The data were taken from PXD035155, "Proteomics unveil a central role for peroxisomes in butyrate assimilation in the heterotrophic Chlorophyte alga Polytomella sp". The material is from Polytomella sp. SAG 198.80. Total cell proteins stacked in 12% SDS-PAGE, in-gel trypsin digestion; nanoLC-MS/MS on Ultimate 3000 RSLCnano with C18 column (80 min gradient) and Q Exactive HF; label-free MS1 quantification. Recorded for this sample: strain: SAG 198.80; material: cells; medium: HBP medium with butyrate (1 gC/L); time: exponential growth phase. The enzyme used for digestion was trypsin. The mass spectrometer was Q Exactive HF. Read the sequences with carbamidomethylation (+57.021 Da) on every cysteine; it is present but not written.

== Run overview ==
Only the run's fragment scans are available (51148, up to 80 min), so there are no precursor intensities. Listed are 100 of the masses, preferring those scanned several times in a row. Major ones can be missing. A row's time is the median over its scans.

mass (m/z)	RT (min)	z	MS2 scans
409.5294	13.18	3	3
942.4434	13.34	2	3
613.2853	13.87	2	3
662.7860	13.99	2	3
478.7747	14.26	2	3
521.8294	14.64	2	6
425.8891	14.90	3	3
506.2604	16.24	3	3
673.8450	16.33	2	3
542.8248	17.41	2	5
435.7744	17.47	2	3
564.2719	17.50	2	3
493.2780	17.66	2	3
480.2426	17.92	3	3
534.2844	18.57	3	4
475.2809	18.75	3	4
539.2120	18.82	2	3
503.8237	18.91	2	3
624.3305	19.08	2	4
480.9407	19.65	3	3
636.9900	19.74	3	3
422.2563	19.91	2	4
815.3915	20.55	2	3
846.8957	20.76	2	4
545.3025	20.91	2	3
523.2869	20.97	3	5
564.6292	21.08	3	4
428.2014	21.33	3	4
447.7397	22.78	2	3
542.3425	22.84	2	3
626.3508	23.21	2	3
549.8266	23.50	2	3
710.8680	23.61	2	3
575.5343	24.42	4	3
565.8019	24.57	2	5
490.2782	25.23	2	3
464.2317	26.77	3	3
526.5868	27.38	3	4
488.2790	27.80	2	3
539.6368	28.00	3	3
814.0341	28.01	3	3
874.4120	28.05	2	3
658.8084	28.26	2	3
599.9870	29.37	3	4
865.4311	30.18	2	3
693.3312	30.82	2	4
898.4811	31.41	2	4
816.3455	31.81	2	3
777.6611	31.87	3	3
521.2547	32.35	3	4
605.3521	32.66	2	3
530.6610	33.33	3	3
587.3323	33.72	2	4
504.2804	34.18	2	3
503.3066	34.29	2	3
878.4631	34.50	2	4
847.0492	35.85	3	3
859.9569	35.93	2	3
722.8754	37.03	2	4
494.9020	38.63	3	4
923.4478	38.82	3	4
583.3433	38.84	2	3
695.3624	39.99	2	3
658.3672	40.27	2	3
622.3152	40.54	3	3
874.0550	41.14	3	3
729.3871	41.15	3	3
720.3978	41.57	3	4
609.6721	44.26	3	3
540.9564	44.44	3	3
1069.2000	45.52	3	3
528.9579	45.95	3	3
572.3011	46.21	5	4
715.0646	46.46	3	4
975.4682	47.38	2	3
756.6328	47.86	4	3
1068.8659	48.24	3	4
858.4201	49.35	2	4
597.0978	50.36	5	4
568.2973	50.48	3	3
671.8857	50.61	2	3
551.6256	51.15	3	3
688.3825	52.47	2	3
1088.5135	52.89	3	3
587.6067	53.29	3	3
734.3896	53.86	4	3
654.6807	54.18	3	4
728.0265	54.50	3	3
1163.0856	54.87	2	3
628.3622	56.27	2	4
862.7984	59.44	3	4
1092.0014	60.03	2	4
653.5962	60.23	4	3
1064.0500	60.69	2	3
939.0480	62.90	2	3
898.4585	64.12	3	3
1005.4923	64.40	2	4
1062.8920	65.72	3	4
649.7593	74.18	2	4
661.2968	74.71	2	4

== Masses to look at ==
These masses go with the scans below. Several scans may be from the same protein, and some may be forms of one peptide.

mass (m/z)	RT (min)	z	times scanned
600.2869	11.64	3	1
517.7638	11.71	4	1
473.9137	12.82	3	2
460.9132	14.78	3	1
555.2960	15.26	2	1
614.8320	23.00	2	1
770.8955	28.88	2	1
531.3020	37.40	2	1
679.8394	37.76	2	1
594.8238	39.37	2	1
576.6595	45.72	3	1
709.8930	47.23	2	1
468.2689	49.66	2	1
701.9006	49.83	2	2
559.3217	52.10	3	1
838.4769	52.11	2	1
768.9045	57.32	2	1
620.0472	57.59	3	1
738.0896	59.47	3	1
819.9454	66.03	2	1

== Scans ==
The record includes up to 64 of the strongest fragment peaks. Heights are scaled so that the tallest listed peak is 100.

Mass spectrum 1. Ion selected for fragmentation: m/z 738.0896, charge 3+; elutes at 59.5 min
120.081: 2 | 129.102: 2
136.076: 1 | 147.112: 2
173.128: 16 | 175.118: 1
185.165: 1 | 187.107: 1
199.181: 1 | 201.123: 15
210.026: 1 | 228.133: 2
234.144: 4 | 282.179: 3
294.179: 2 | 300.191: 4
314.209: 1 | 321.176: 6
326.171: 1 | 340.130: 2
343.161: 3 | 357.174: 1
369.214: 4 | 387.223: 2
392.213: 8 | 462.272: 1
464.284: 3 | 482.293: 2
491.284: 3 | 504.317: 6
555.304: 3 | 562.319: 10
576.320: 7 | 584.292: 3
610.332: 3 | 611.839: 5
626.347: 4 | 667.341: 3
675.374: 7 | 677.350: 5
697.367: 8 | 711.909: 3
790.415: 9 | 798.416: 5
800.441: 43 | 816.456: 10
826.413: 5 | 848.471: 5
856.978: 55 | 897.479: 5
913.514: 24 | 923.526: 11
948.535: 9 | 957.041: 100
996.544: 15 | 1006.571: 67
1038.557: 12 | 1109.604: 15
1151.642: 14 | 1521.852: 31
Call: SIVSLLSQRPDLLLDAVASSK, probability 0.99
Protein: Stalled ribosome sensor GCN1-like N-terminal domain-containing protein (PPAR00522_LOCUS9794, A0A7S0YD09, Polytomella parva)
Assigned peaks:
- 147.112: y1
- 234.144: y2
- 321.176: y3
- 392.213: y4
- 491.284: y5
- 562.319: y6
- 677.350: y7
- 800.441: y15++
- 856.978: y16++
- 913.514: y17++
- 957.041: y18++
- 1006.571: y19++
- 201.123: b2
- 300.191: b3
- 387.223: b4
- 129.102: y1-H2O
- 848.471: y16-NH3++
- 282.179: b3-H2O
- 369.214: b4-H2O
- 482.293: b5-H2O
- 173.128: a2
- 187.107: int VS
- 314.209: int SLL
- 326.171: int PDL
- 357.174: int DAVA

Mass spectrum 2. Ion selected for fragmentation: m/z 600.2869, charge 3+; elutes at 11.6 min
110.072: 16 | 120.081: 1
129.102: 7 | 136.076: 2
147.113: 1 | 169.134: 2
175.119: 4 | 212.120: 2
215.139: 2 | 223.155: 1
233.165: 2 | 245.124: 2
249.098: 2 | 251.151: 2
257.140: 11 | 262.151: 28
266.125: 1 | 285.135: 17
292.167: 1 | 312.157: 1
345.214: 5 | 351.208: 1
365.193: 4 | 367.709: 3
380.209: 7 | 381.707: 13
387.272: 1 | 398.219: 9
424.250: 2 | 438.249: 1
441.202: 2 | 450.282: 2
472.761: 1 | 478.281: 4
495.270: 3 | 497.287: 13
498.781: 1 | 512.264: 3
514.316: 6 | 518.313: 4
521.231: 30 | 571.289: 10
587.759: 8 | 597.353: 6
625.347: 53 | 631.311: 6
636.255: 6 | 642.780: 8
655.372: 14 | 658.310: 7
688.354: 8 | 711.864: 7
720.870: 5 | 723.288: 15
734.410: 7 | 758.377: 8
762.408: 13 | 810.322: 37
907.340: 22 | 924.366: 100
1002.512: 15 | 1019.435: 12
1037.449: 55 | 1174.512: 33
Call: HFIVQHLNSSDGSDSR, probability 0.99
Protein: Uncharacterized protein (PPAR00522_LOCUS5650, A0A7S0YCV8, Polytomella parva)
Assigned peaks:
- 175.119: y1
- 262.151: y2
- 521.231: y5
- 636.255: y6
- 723.288: y7
- 810.322: y8
- 924.366: y9
- 1037.449: y10
- 1174.512: y11
- 587.759: y11++
- 285.135: b2
- 398.219: b3
- 497.287: b4
- 625.347: b5
- 762.408: b6
- 381.707: b6++
- 438.249: b7++
- 495.270: b8++
- 245.124: y2-NH3
- 907.340: y9-NH3
- 1019.435: y10-H2O
- 642.780: y12-H2O++
- 380.209: b3-H2O
- 257.140: a2
- 597.353: a5
- 734.410: a6
- 223.155: int HL-CO
- 251.151: int HL
- 266.125: int QH
- 365.193: int VQH
- 478.281: int IVQH
- 110.072: Imm-H
- 120.081: Imm-F

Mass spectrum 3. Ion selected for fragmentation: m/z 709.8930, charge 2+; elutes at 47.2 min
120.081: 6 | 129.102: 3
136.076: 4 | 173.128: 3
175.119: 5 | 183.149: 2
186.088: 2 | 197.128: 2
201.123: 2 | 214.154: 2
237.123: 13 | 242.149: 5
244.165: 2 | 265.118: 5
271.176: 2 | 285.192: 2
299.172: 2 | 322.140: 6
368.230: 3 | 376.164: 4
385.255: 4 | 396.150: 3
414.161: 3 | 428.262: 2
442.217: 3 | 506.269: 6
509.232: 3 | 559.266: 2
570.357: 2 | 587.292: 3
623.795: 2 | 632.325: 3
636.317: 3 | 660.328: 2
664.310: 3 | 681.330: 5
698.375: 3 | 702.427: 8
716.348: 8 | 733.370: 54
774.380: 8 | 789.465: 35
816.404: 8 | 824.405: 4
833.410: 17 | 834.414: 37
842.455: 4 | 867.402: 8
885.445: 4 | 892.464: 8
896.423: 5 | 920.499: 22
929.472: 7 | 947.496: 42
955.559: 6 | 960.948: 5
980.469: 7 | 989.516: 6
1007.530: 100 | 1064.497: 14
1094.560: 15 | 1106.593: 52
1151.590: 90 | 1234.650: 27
Call: LAGAVSMSGFLPLR, probability 0.99
Protein: Phospholipase/carboxylesterase/thioesterase domain-containing protein (PPAR00522_LOCUS14008, A0A7S0V353, Polytomella parva)
Assigned peaks:
- 175.119: y1
- 385.255: y3
- 702.427: y6
- 789.465: y7
- 920.499: y8
- 1007.530: y9
- 1106.593: y10
- 1234.650: y12
- 242.149: b3
- 774.380: b9
- 271.176: y2-NH3
- 368.230: y3-NH3
- 989.516: y9-H2O
- 214.154: a3
- 299.172: int AGAV
- 120.081: Imm-F

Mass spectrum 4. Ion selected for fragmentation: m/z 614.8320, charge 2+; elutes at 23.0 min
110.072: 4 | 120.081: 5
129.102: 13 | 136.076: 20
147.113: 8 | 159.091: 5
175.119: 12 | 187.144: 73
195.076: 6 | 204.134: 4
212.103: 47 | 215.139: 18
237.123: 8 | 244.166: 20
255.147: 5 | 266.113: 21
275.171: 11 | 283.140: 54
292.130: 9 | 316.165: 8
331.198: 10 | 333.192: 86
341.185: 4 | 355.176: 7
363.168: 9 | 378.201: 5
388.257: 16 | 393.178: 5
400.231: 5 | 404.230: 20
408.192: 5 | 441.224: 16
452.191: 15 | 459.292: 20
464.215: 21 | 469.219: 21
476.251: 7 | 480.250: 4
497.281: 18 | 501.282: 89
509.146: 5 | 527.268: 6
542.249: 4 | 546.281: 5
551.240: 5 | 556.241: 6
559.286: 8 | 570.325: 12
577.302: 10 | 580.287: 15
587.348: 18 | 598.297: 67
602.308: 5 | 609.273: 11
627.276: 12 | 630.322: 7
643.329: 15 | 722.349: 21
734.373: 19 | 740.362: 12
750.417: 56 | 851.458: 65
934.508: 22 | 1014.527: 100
Call: TIYTYQALAGK, probability 0.99
Protein: Uncharacterized protein (PPAR00522_LOCUS5650, A0A7S0YCV8, Polytomella parva)
Assigned peaks:
- 147.113: y1
- 204.134: y2
- 275.171: y3
- 388.257: y4
- 459.292: y5
- 587.348: y6
- 750.417: y7
- 851.458: y8
- 1014.527: y9
- 215.139: b2
- 378.201: b3
- 129.102: y1-H2O
- 570.325: y6-NH3
- 187.144: a2
- 363.168: int YQA
- 393.178: int TYQ
- 464.215: int TYQA
- 476.251: int YQAL
- 556.241: int YTYQ
- 136.076: Imm-Y

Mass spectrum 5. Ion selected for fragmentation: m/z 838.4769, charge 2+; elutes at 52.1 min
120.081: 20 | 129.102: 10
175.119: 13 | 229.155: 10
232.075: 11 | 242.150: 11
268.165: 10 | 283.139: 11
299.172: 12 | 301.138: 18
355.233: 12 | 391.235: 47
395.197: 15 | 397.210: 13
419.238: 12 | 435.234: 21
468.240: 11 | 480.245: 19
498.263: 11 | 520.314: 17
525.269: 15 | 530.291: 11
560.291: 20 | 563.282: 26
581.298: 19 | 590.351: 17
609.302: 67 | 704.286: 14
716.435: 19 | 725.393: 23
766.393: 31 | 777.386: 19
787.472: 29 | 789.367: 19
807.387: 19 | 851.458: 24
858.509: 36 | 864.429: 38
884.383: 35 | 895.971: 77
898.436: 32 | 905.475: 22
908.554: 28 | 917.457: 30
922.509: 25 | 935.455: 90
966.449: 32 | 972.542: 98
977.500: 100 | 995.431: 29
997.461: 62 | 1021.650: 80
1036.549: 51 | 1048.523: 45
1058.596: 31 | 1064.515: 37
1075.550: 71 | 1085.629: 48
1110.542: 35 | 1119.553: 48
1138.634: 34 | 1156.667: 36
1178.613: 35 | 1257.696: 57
Call: LLQTALNAALM(+15.99)LM(+15.99)LK, probability 0.90
Protein: Uncharacterized protein (PPAR00522_LOCUS5650, A0A7S0YCV8, Polytomella parva)
Assigned peaks:
- 520.314: y4
- 922.509: y8
- 1036.549: y9
- 725.393: y13++
- 355.233: b3
- 129.102: y1-H2O
- 716.435: y6-CH4SO
- 787.472: y7-CH4SO
- 858.509: y8-CH4SO
- 905.475: y8-NH3
- 1085.629: y10-CH4SO
- 1156.667: y11-CH4SO
- 1138.634: b11-H2O

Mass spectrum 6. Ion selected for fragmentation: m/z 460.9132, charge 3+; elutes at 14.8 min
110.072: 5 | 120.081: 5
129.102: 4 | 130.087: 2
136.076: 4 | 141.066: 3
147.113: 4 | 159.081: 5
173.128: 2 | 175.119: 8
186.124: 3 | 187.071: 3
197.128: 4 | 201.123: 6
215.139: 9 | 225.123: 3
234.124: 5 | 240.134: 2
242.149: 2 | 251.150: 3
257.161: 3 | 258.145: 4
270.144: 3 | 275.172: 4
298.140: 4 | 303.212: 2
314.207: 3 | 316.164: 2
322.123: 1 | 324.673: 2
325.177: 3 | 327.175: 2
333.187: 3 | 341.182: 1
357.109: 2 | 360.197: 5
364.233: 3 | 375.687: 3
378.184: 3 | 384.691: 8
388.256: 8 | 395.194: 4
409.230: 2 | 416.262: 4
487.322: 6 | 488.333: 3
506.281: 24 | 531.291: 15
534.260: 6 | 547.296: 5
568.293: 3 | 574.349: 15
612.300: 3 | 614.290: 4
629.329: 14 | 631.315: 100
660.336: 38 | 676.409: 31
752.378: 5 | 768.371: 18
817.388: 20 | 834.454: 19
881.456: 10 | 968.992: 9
Call: ADSLLLHPSNASR, probability 0.99
Protein: Stalled ribosome sensor GCN1-like N-terminal domain-containing protein (PPAR00522_LOCUS9794, A0A7S0YD09, Polytomella parva)
Assigned peaks:
- 175.119: y1
- 333.187: y3
- 534.260: y5
- 631.315: y6
- 316.164: y6++
- 768.371: y7
- 384.691: y7++
- 881.456: y8
- 187.071: b2
- 614.290: y6-NH3
- 375.687: y7-H2O++
- 314.207: int SLL
- 364.233: int LLH
- 110.072: Imm-H

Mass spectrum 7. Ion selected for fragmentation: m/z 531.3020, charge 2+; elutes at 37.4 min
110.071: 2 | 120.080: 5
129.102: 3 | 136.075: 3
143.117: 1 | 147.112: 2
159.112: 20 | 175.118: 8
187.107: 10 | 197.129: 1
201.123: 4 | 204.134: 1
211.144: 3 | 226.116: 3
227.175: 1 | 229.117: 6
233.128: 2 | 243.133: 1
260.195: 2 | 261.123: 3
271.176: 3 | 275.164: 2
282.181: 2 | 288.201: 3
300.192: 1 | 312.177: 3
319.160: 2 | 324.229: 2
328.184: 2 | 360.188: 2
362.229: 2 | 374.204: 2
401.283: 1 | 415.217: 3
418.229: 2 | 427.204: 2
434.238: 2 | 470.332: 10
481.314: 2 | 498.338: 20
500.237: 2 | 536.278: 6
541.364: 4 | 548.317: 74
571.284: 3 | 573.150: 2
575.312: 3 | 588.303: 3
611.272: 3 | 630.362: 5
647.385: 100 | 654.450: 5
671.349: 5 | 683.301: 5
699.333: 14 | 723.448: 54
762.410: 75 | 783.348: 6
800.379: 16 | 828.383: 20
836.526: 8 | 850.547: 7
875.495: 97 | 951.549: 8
Call: SVLDVPYLR, probability 0.99
Protein: Uncharacterized protein (PPAR00522_LOCUS8131, A0A7S0YED7, Polytomella parva)
Assigned peaks:
- 175.118: y1
- 288.201: y2
- 548.317: y4
- 647.385: y5
- 762.410: y6
- 875.495: y7
- 187.107: b2
- 300.192: b3
- 415.217: b4
- 271.176: y2-NH3
- 434.238: y3-NH3
- 630.362: y5-NH3
- 282.181: b3-H2O
- 159.112: a2
- 197.129: int VP
- 201.123: int LD-CO
- 229.117: int LD
- 233.128: int PY-CO
- 261.123: int PY
- 328.184: int VLD
- 360.188: int VPY
- 374.204: int PYL
- 136.075: Imm-Y

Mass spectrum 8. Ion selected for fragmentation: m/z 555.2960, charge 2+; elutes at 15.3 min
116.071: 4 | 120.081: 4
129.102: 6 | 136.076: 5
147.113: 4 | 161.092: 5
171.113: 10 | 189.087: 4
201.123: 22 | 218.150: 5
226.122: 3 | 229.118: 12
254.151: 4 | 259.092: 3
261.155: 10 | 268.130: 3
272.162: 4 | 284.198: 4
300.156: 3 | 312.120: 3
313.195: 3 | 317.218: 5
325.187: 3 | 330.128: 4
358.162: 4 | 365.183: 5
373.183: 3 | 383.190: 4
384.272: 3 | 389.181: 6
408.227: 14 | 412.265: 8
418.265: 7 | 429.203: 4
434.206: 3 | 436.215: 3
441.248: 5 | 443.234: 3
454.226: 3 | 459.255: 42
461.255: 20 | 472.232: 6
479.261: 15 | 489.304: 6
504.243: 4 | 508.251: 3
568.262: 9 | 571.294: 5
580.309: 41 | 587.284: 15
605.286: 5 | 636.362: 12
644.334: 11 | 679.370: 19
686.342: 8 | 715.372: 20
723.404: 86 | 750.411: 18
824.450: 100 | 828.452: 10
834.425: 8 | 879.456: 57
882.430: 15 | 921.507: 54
Call: STPTSFATVAK, probability 0.99
Protein: Uncharacterized protein (PPAR00522_LOCUS5650, A0A7S0YCV8, Polytomella parva)
Assigned peaks:
- 147.113: y1
- 218.150: y2
- 317.218: y3
- 418.265: y4
- 489.304: y5
- 723.404: y7
- 824.450: y8
- 921.507: y9
- 461.255: y9++
- 189.087: b2
- 129.102: y1-H2O
- 201.123: y2-NH3
- 268.130: b3-H2O
- 161.092: a2
- 171.113: int VA
- 254.151: int ATV-H2O
- 272.162: int ATV
- 300.156: int TPT
- 504.243: int PTSFA
- 120.081: Imm-F

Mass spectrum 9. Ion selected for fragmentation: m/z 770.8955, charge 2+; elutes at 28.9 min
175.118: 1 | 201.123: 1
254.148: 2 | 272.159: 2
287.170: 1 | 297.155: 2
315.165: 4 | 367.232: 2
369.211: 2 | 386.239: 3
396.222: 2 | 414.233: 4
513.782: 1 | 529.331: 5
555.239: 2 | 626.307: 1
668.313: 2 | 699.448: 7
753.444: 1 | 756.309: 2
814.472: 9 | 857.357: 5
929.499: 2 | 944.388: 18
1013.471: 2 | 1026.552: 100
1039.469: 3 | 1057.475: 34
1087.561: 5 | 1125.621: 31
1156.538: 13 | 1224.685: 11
Call: LASLVISTSSYEDR, probability 0.99
Protein: Stalled ribosome sensor GCN1-like N-terminal domain-containing protein (PPAR00522_LOCUS9794, A0A7S0YD09, Polytomella parva)
Assigned peaks:
- 175.118: y1
- 756.309: y6
- 857.357: y7
- 944.388: y8
- 1057.475: y9
- 1156.538: y10
- 272.159: b3
- 1039.469: y9-H2O
- 626.307: y11-H2O++
- 254.148: b3-H2O
- 367.232: b4-H2O

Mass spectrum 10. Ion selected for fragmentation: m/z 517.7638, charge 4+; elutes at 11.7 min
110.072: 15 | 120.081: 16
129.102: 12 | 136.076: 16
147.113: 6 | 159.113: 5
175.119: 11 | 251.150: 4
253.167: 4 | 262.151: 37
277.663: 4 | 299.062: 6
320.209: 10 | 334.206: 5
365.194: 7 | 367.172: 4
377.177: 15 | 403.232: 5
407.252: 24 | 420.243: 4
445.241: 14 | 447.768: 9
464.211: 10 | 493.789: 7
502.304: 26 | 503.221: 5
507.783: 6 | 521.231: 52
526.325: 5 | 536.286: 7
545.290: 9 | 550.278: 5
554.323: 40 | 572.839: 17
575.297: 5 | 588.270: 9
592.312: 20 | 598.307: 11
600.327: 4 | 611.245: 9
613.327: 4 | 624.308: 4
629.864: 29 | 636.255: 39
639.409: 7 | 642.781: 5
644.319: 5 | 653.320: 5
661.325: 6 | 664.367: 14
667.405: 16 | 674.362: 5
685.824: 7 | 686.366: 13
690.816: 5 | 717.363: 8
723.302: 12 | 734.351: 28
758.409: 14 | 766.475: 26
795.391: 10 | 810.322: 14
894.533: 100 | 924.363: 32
Against scan 2, the neutral mass is about 269.19 Da heavier. Shared peaks include that scan's y1, y2, y5, y6, y8 and y9. Moved by the same mass, divided by the ion's charge: that scan's b2 to 554.323 (b4 here), b3 to 667.405 (b5 here), b4 to 766.475 (b6 here), b5 to 894.533 (b7 here), b7++ to 572.839 (b9++ here).
Call: IRHFIVQHLNSSDGSDSR, probability 0.99
Protein: Uncharacterized protein (PPAR00522_LOCUS5650, A0A7S0YCV8, Polytomella parva)
Assigned peaks:
- 175.119: y1
- 262.151: y2
- 377.177: y3
- 464.211: y4
- 521.231: y5
- 636.255: y6
- 810.322: y8
- 924.363: y9
- 407.252: b3
- 554.323: b4
- 277.663: b4++
- 667.405: b5
- 334.206: b5++
- 766.475: b6
- 894.533: b7
- 447.768: b7++
- 572.839: b9++
- 629.864: b10++
- 420.243: b10+++
- 503.221: y5-H2O
- 642.781: y12-H2O++
- 253.167: b2-NH3
- 507.783: b8-NH3++
- 664.367: b11-H2O++
- 526.325: a4
- 639.409: a5
- 251.150: int HL
- 365.194: int VQH
- 110.072: Imm-H
- 120.081: Imm-F

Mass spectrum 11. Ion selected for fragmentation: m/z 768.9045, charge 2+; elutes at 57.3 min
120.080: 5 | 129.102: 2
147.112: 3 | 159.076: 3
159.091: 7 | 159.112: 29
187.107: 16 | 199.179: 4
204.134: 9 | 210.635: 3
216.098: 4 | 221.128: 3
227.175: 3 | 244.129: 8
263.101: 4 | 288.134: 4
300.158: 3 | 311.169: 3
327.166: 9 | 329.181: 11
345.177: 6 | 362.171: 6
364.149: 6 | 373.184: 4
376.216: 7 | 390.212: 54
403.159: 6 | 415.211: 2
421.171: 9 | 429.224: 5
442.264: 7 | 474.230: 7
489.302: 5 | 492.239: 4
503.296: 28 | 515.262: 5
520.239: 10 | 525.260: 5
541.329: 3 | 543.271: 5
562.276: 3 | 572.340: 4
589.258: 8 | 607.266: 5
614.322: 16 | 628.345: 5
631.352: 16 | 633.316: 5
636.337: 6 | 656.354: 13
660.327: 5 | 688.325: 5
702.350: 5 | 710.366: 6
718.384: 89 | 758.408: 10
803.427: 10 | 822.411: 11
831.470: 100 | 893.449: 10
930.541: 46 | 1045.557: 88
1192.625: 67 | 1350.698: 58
Call: SVGTFDVLSQIWGK, probability 0.99
Protein: Uncharacterized protein (PPAR00522_LOCUS5650, A0A7S0YCV8, Polytomella parva)
Assigned peaks:
- 147.112: y1
- 204.134: y2
- 390.212: y3
- 503.296: y4
- 631.352: y5
- 718.384: y6
- 831.470: y7
- 930.541: y8
- 1045.557: y9
- 1192.625: y10
- 1350.698: y12
- 187.107: b2
- 244.129: b3
- 345.177: b4
- 492.239: b5
- 607.266: b6
- 129.102: y1-H2O
- 373.184: y3-NH3
- 614.322: y5-NH3
- 327.166: b4-H2O
- 474.230: b5-H2O
- 589.258: b6-H2O
- 688.325: b7-H2O
- 159.112: a2
- 159.076: int GT
- 216.098: int SQ
- 263.101: int FD
- 311.169: int LSQ-H2O
- 329.181: int LSQ
- 362.171: int FDV
- 364.149: int TFD
- 421.171: int GTFD
- 442.264: int LSQI
- 515.262: int SQIW
- 120.080: Imm-F
- 159.091: Imm-W

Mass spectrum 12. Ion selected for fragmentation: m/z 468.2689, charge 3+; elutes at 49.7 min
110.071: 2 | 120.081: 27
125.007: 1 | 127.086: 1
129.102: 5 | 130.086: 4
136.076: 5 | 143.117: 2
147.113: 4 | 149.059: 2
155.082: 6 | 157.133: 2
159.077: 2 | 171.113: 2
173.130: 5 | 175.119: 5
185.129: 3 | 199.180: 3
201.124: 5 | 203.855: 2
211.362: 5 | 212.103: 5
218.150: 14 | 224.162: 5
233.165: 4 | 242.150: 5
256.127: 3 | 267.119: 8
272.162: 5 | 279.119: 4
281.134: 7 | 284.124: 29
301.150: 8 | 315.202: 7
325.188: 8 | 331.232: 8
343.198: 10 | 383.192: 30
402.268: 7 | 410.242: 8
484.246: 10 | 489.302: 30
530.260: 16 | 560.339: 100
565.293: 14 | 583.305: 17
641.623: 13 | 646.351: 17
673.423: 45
Call: LSPGEVFLASALAK, probability 0.99
Protein: Uncharacterized protein (PPAR00522_LOCUS5650, A0A7S0YCV8, Polytomella parva)
Assigned peaks:
- 147.113: y1
- 218.150: y2
- 331.232: y3
- 402.268: y4
- 489.302: y5
- 560.339: y6
- 673.423: y7
- 201.124: b2
- 484.246: b5
- 583.305: b6
- 129.102: y1-H2O
- 130.086: y1-NH3
- 272.162: y6-NH3++
- 565.293: b6-H2O
- 173.130: a2
- 127.086: int PG-CO
- 155.082: int PG
- 157.133: int LA-CO
- 159.077: int AS
- 185.129: int LA
- 284.124: int PGE
- 343.198: int LASA
- 383.192: int PGEV
- 530.260: int PGEVF
- 120.081: Imm-F

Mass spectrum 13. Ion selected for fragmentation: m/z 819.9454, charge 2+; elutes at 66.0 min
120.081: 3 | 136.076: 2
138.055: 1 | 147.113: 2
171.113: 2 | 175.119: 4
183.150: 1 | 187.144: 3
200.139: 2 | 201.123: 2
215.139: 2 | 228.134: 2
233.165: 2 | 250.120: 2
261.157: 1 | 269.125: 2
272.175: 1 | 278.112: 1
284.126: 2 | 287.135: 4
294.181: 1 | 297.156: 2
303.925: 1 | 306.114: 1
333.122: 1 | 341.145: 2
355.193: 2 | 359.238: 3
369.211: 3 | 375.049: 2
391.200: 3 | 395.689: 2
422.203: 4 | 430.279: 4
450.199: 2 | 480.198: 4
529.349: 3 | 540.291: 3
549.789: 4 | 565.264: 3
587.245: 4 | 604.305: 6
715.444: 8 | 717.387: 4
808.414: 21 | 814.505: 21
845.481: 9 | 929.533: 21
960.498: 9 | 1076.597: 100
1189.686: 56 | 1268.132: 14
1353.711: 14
Call: ATNYLFDSLLAALAR, probability 0.99
Protein: Uncharacterized protein (PPAR00522_LOCUS8131, A0A7S0YED7, Polytomella parva)
Assigned peaks:
- 175.119: y1
- 359.238: y3
- 430.279: y4
- 814.505: y8
- 929.533: y9
- 1076.597: y10
- 1189.686: y11
- 287.135: b3
- 450.199: b4
- 269.125: b3-H2O
- 422.203: a4
- 201.123: int SL
- 233.165: int LF-CO
- 261.157: int LF
- 278.112: int NY
- 120.081: Imm-F
- 136.076: Imm-Y

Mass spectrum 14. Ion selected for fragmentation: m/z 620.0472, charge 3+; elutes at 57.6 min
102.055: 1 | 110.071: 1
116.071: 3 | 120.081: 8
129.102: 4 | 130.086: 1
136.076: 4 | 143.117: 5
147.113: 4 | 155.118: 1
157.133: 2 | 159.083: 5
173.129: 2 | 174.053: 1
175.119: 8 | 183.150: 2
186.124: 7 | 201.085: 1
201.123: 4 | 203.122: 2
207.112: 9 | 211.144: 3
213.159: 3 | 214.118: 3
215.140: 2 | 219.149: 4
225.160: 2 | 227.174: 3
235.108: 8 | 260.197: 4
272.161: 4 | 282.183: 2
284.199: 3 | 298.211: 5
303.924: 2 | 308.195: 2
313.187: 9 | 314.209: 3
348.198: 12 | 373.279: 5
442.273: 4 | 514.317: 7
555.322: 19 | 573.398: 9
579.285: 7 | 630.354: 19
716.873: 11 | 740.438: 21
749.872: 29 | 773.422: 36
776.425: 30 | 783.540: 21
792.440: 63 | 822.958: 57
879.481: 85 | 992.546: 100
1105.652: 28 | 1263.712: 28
Call: VVLALVSALLSPHQAALR, probability 0.90
Protein: Stalled ribosome sensor GCN1-like N-terminal domain-containing protein (PPAR00522_LOCUS9794, A0A7S0YD09, Polytomella parva)
Assigned peaks:
- 175.119: y1
- 348.198: y6++
- 792.440: y7
- 879.481: y8
- 992.546: y9
- 1105.652: y10
- 1263.712: y12
- 173.129: int LS-CO
- 201.123: int LS
- 213.159: int VL
- 227.174: int LL
- 272.161: int SAL
- 298.211: int LAL
- 314.209: int LLS
- 110.071: Imm-H

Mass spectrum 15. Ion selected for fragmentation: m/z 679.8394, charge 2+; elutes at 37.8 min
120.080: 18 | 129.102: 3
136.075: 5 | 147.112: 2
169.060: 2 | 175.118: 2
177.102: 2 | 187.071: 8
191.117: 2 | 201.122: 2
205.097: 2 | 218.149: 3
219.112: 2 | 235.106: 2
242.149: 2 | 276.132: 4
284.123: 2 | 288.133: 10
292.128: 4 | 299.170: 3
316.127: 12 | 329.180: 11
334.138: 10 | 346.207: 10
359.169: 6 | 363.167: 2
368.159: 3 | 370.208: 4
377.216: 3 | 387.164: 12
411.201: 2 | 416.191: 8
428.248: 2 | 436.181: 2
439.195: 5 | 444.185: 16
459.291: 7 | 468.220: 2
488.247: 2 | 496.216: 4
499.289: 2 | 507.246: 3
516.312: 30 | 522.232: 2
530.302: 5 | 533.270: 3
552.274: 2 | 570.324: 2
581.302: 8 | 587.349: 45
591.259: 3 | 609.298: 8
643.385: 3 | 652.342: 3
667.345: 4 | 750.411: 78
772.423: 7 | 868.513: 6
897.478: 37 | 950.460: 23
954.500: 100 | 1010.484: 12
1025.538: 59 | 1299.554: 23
Call: EGFAGFYAGLQAK, probability 0.99
Protein: Uncharacterized protein (PPAR00522_LOCUS5650, A0A7S0YCV8, Polytomella parva)
Assigned peaks:
- 147.112: y1
- 218.149: y2
- 346.207: y3
- 459.291: y4
- 516.312: y5
- 587.349: y6
- 750.411: y7
- 897.478: y8
- 954.500: y9
- 1025.538: y10
- 187.071: b2
- 334.138: b3
- 129.102: y1-H2O
- 201.122: y2-NH3
- 329.180: y3-NH3
- 499.289: y5-NH3
- 570.324: y6-NH3
- 169.060: b2-H2O
- 316.127: b3-H2O
- 387.164: b4-H2O
- 444.185: b5-H2O
- 591.259: b6-H2O
- 177.102: int GF-CO
- 191.117: int FA-CO
- 205.097: int GF
- 219.112: int FA
- 235.106: int YA
- 242.149: int LQ
- 276.132: int GFA
- 292.128: int YAG
- 299.170: int GLQ
- 368.159: int GFY
- 370.208: int AGLQ
- 439.195: int AGFY
- 120.080: Imm-F
- 136.075: Imm-Y

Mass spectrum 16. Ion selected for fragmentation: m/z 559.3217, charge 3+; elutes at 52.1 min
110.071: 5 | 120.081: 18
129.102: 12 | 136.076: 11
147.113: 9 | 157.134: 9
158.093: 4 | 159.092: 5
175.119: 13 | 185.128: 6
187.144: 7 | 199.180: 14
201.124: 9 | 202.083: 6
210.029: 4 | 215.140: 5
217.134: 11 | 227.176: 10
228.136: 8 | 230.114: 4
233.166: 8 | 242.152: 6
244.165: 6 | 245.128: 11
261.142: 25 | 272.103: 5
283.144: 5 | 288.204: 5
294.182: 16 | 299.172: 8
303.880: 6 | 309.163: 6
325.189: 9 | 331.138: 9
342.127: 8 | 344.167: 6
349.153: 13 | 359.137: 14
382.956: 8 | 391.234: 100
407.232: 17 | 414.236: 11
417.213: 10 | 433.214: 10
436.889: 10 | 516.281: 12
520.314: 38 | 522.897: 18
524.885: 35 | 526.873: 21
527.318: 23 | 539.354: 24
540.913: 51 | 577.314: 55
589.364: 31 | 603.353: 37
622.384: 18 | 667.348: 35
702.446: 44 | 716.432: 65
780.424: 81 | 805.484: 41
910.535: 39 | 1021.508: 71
Call: LLQTALNAALM(+15.99)LM(+15.99)LK, probability 0.99
Protein: Uncharacterized protein (PPAR00522_LOCUS5650, A0A7S0YCV8, Polytomella parva)
Assigned peaks:
- 147.113: y1
- 407.232: y3
- 520.314: y4
- 667.348: y5
- 780.424: y6
- 227.176: b2
- 527.318: b5
- 129.102: y1-H2O
- 603.353: y5-CH4SO
- 716.432: y6-CH4SO
- 622.384: b6-H2O
- 199.180: a2

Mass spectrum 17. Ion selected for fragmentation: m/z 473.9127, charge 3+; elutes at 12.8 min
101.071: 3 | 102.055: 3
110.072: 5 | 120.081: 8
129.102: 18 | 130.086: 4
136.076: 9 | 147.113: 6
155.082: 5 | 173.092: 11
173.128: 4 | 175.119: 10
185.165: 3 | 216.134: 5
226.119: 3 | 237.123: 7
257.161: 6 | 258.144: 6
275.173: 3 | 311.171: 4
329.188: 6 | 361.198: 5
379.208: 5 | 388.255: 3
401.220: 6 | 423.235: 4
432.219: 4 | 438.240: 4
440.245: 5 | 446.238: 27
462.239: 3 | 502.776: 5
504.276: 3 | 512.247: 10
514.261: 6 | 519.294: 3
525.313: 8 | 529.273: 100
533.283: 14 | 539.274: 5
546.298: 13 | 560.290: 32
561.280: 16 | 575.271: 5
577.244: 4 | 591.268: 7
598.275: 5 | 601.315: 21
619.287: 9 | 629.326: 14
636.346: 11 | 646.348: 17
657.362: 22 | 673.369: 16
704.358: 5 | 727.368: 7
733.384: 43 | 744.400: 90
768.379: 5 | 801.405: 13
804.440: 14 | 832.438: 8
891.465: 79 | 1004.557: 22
Call: AEQSLFSKPQER, probability 0.99
Protein: Stalled ribosome sensor GCN1-like N-terminal domain-containing protein (PPAR00522_LOCUS9794, A0A7S0YD09, Polytomella parva)
Assigned peaks:
- 175.119: y1
- 432.219: y3
- 529.273: y4
- 657.362: y5
- 329.188: y5++
- 744.400: y6
- 1004.557: y8
- 502.776: y8++
- 546.298: y9++
- 891.465: b8
- 446.238: b8++
- 512.247: y4-NH3
- 727.368: y6-NH3
- 601.315: y10-H2O++
- 173.092: a2
- 216.134: int SK
- 226.119: int PQ
- 101.071: Imm-Q
- 102.055: Imm-E
- 120.081: Imm-F

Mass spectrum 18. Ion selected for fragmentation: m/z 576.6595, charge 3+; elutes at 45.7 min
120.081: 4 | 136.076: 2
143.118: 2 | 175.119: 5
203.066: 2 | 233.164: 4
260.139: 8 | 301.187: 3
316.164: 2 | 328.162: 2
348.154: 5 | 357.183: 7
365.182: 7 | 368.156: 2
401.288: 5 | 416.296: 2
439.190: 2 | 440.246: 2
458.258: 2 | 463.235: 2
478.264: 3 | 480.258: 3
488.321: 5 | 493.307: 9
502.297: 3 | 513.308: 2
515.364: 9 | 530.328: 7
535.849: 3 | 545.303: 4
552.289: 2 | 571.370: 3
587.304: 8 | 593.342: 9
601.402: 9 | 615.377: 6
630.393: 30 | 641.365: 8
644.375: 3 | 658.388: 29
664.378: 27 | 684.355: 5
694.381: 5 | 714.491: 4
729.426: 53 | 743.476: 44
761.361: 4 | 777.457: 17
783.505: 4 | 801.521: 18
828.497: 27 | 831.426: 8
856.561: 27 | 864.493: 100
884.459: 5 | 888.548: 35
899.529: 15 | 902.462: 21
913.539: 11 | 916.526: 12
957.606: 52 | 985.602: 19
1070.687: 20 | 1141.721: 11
Call: SDQNAAALTILDVIRK, probability 0.99
Protein: Uncharacterized protein (PPAR00522_LOCUS5650, A0A7S0YCV8, Polytomella parva)
Assigned peaks:
- 416.296: y3
- 515.364: y4
- 630.393: y5
- 743.476: y6
- 856.561: y7
- 957.606: y8
- 1070.687: y9
- 535.849: y9++
- 1141.721: y10
- 571.370: y10++
- 203.066: b2
- 328.162: int NAAA

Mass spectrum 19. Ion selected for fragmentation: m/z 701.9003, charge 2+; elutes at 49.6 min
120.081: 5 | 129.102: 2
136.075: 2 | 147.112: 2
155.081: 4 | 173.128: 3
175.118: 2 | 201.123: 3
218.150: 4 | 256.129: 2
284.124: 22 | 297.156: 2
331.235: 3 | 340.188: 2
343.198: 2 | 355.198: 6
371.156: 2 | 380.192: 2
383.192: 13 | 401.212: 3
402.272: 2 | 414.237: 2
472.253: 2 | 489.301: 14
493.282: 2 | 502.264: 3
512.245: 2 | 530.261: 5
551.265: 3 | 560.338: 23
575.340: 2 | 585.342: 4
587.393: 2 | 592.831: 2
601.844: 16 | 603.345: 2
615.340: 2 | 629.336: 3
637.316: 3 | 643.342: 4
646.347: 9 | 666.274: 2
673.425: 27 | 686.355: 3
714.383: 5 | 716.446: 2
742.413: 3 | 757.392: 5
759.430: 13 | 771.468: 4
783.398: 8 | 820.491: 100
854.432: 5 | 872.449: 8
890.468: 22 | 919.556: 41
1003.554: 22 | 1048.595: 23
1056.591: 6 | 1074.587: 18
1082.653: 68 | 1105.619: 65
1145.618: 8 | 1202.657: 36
The same neutral mass as scan 12, in a different charge state and at about the same time. The peaks in common include that scan's b2, y1, y2, y3, y4, y5, y6 and y7.
Call: LSPGEVFLASALAK, probability 0.99
Protein: Uncharacterized protein (PPAR00522_LOCUS5650, A0A7S0YCV8, Polytomella parva)
Assigned peaks:
- 147.112: y1
- 218.150: y2
- 331.235: y3
- 402.272: y4
- 489.301: y5
- 560.338: y6
- 673.425: y7
- 820.491: y8
- 919.556: y9
- 1048.595: y10
- 1105.619: y11
- 1202.657: y12
- 601.844: y12++
- 201.123: b2
- 355.198: b4
- 129.102: y1-H2O
- 592.831: y12-H2O++
- 173.128: a2
- 155.081: int PG
- 284.124: int PGE
- 343.198: int LASA
- 371.156: int SPGE
- 383.192: int PGEV
- 530.261: int PGEVF
- 643.342: int PGEVFL
- 120.081: Imm-F
Probable co-eluting peptide: TPGAALMLAELASR, charge 2, m/z 700.88; its peaks: y1 175.118, b3 256.129, y6 646.347, y7 759.430, y8 890.468, y9 1003.554

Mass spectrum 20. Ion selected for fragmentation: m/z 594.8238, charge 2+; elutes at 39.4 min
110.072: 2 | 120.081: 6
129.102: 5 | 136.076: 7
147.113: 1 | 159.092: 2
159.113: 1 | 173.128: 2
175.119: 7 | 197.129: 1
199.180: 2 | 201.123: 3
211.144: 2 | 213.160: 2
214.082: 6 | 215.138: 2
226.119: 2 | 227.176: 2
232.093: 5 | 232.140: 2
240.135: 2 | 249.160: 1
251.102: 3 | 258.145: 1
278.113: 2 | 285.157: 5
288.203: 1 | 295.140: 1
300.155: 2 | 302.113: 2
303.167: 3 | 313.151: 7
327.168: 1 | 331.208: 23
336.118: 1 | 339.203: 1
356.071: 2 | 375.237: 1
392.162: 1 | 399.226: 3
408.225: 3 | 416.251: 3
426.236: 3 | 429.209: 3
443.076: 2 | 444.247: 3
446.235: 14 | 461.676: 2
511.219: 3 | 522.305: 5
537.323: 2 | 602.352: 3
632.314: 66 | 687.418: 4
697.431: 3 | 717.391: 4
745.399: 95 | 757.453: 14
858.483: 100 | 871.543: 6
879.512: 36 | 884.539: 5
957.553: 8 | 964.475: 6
Call: SGSVLLWDVGR, probability 0.99
Protein: Uncharacterized protein (PPAR00522_LOCUS17238, A0A7S0VBG0, Polytomella parva)
Assigned peaks:
- 175.119: y1
- 232.140: y2
- 331.208: y3
- 446.235: y4
- 632.314: y5
- 745.399: y6
- 858.483: y7
- 957.553: y8
- 232.093: b3
- 444.247: b5
- 429.209: y4-NH3
- 214.082: b3-H2O
- 313.151: b4-H2O
- 426.236: b5-H2O
- 416.251: a5
- 199.180: int LL-CO
- 213.160: int VL
- 227.176: int LL
- 302.113: int WD
- 159.092: Imm-W

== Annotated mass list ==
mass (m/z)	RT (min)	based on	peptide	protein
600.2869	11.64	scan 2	HFIVQHLNSSDGSDSR	Uncharacterized protein (A0A7S0YCV8)
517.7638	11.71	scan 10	IRHFIVQHLNSSDGSDSR	Uncharacterized protein (A0A7S0YCV8)
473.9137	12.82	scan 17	AEQSLFSKPQER	Stalled ribosome sensor GCN1-like N-terminal domain-containing protein (A0A7S0YD09)
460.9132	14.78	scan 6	ADSLLLHPSNASR	Stalled ribosome sensor GCN1-like N-terminal domain-containing protein (A0A7S0YD09)
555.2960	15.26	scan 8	STPTSFATVAK	Uncharacterized protein (A0A7S0YCV8)
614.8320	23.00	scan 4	TIYTYQALAGK	Uncharacterized protein (A0A7S0YCV8)
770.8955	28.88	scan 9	LASLVISTSSYEDR	Stalled ribosome sensor GCN1-like N-terminal domain-containing protein (A0A7S0YD09)
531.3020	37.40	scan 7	SVLDVPYLR	Uncharacterized protein (A0A7S0YED7)
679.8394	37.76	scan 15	EGFAGFYAGLQAK	Uncharacterized protein (A0A7S0YCV8)
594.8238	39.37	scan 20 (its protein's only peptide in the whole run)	SGSVLLWDVGR	Uncharacterized protein (A0A7S0VBG0) (rests on one peptide)
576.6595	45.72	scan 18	SDQNAAALTILDVIRK	Uncharacterized protein (A0A7S0YCV8)
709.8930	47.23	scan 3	LAGAVSMSGFLPLR	Phospholipase/carboxylesterase/thioesterase domain-containing protein (A0A7S0V353)
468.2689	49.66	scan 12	LSPGEVFLASALAK	Uncharacterized protein (A0A7S0YCV8)
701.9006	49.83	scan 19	LSPGEVFLASALAK	Uncharacterized protein (A0A7S0YCV8)
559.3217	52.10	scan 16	LLQTALNAALM(+15.99)LM(+15.99)LK	Uncharacterized protein (A0A7S0YCV8)
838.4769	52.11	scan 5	LLQTALNAALM(+15.99)LM(+15.99)LK	Uncharacterized protein (A0A7S0YCV8)
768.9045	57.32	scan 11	SVGTFDVLSQIWGK	Uncharacterized protein (A0A7S0YCV8)
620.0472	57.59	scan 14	VVLALVSALLSPHQAALR	Stalled ribosome sensor GCN1-like N-terminal domain-containing protein (A0A7S0YD09)
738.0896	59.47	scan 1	SIVSLLSQRPDLLLDAVASSK	Stalled ribosome sensor GCN1-like N-terminal domain-containing protein (A0A7S0YD09)
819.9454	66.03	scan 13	ATNYLFDSLLAALAR	Uncharacterized protein (A0A7S0YED7)

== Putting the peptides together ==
- Scans 1, 6, 9, 14 and 17: 5 peptides of Stalled ribosome sensor GCN1-like N-terminal domain-containing protein (PPAR00522_LOCUS9794, A0A7S0YD09, Polytomella parva). These scans cover residues 8-19, 44-57, 149-169, 548-560 and 568-585 of its 693 residues.
- Scans 2, 4, 5, 8, 10, 11, 12, 15, 16, 18 and 19: 9 peptides of Uncharacterized protein (PPAR00522_LOCUS5650, A0A7S0YCV8, Polytomella parva). These scans cover residues 29-55, 86-103, 158-168, 234-247 and 275-316 of its 346 residues.
- Scans 7 and 13: 2 peptides of Uncharacterized protein (PPAR00522_LOCUS8131, A0A7S0YED7, Polytomella parva). These scans cover residues 51-65 and 204-212 of its 273 residues.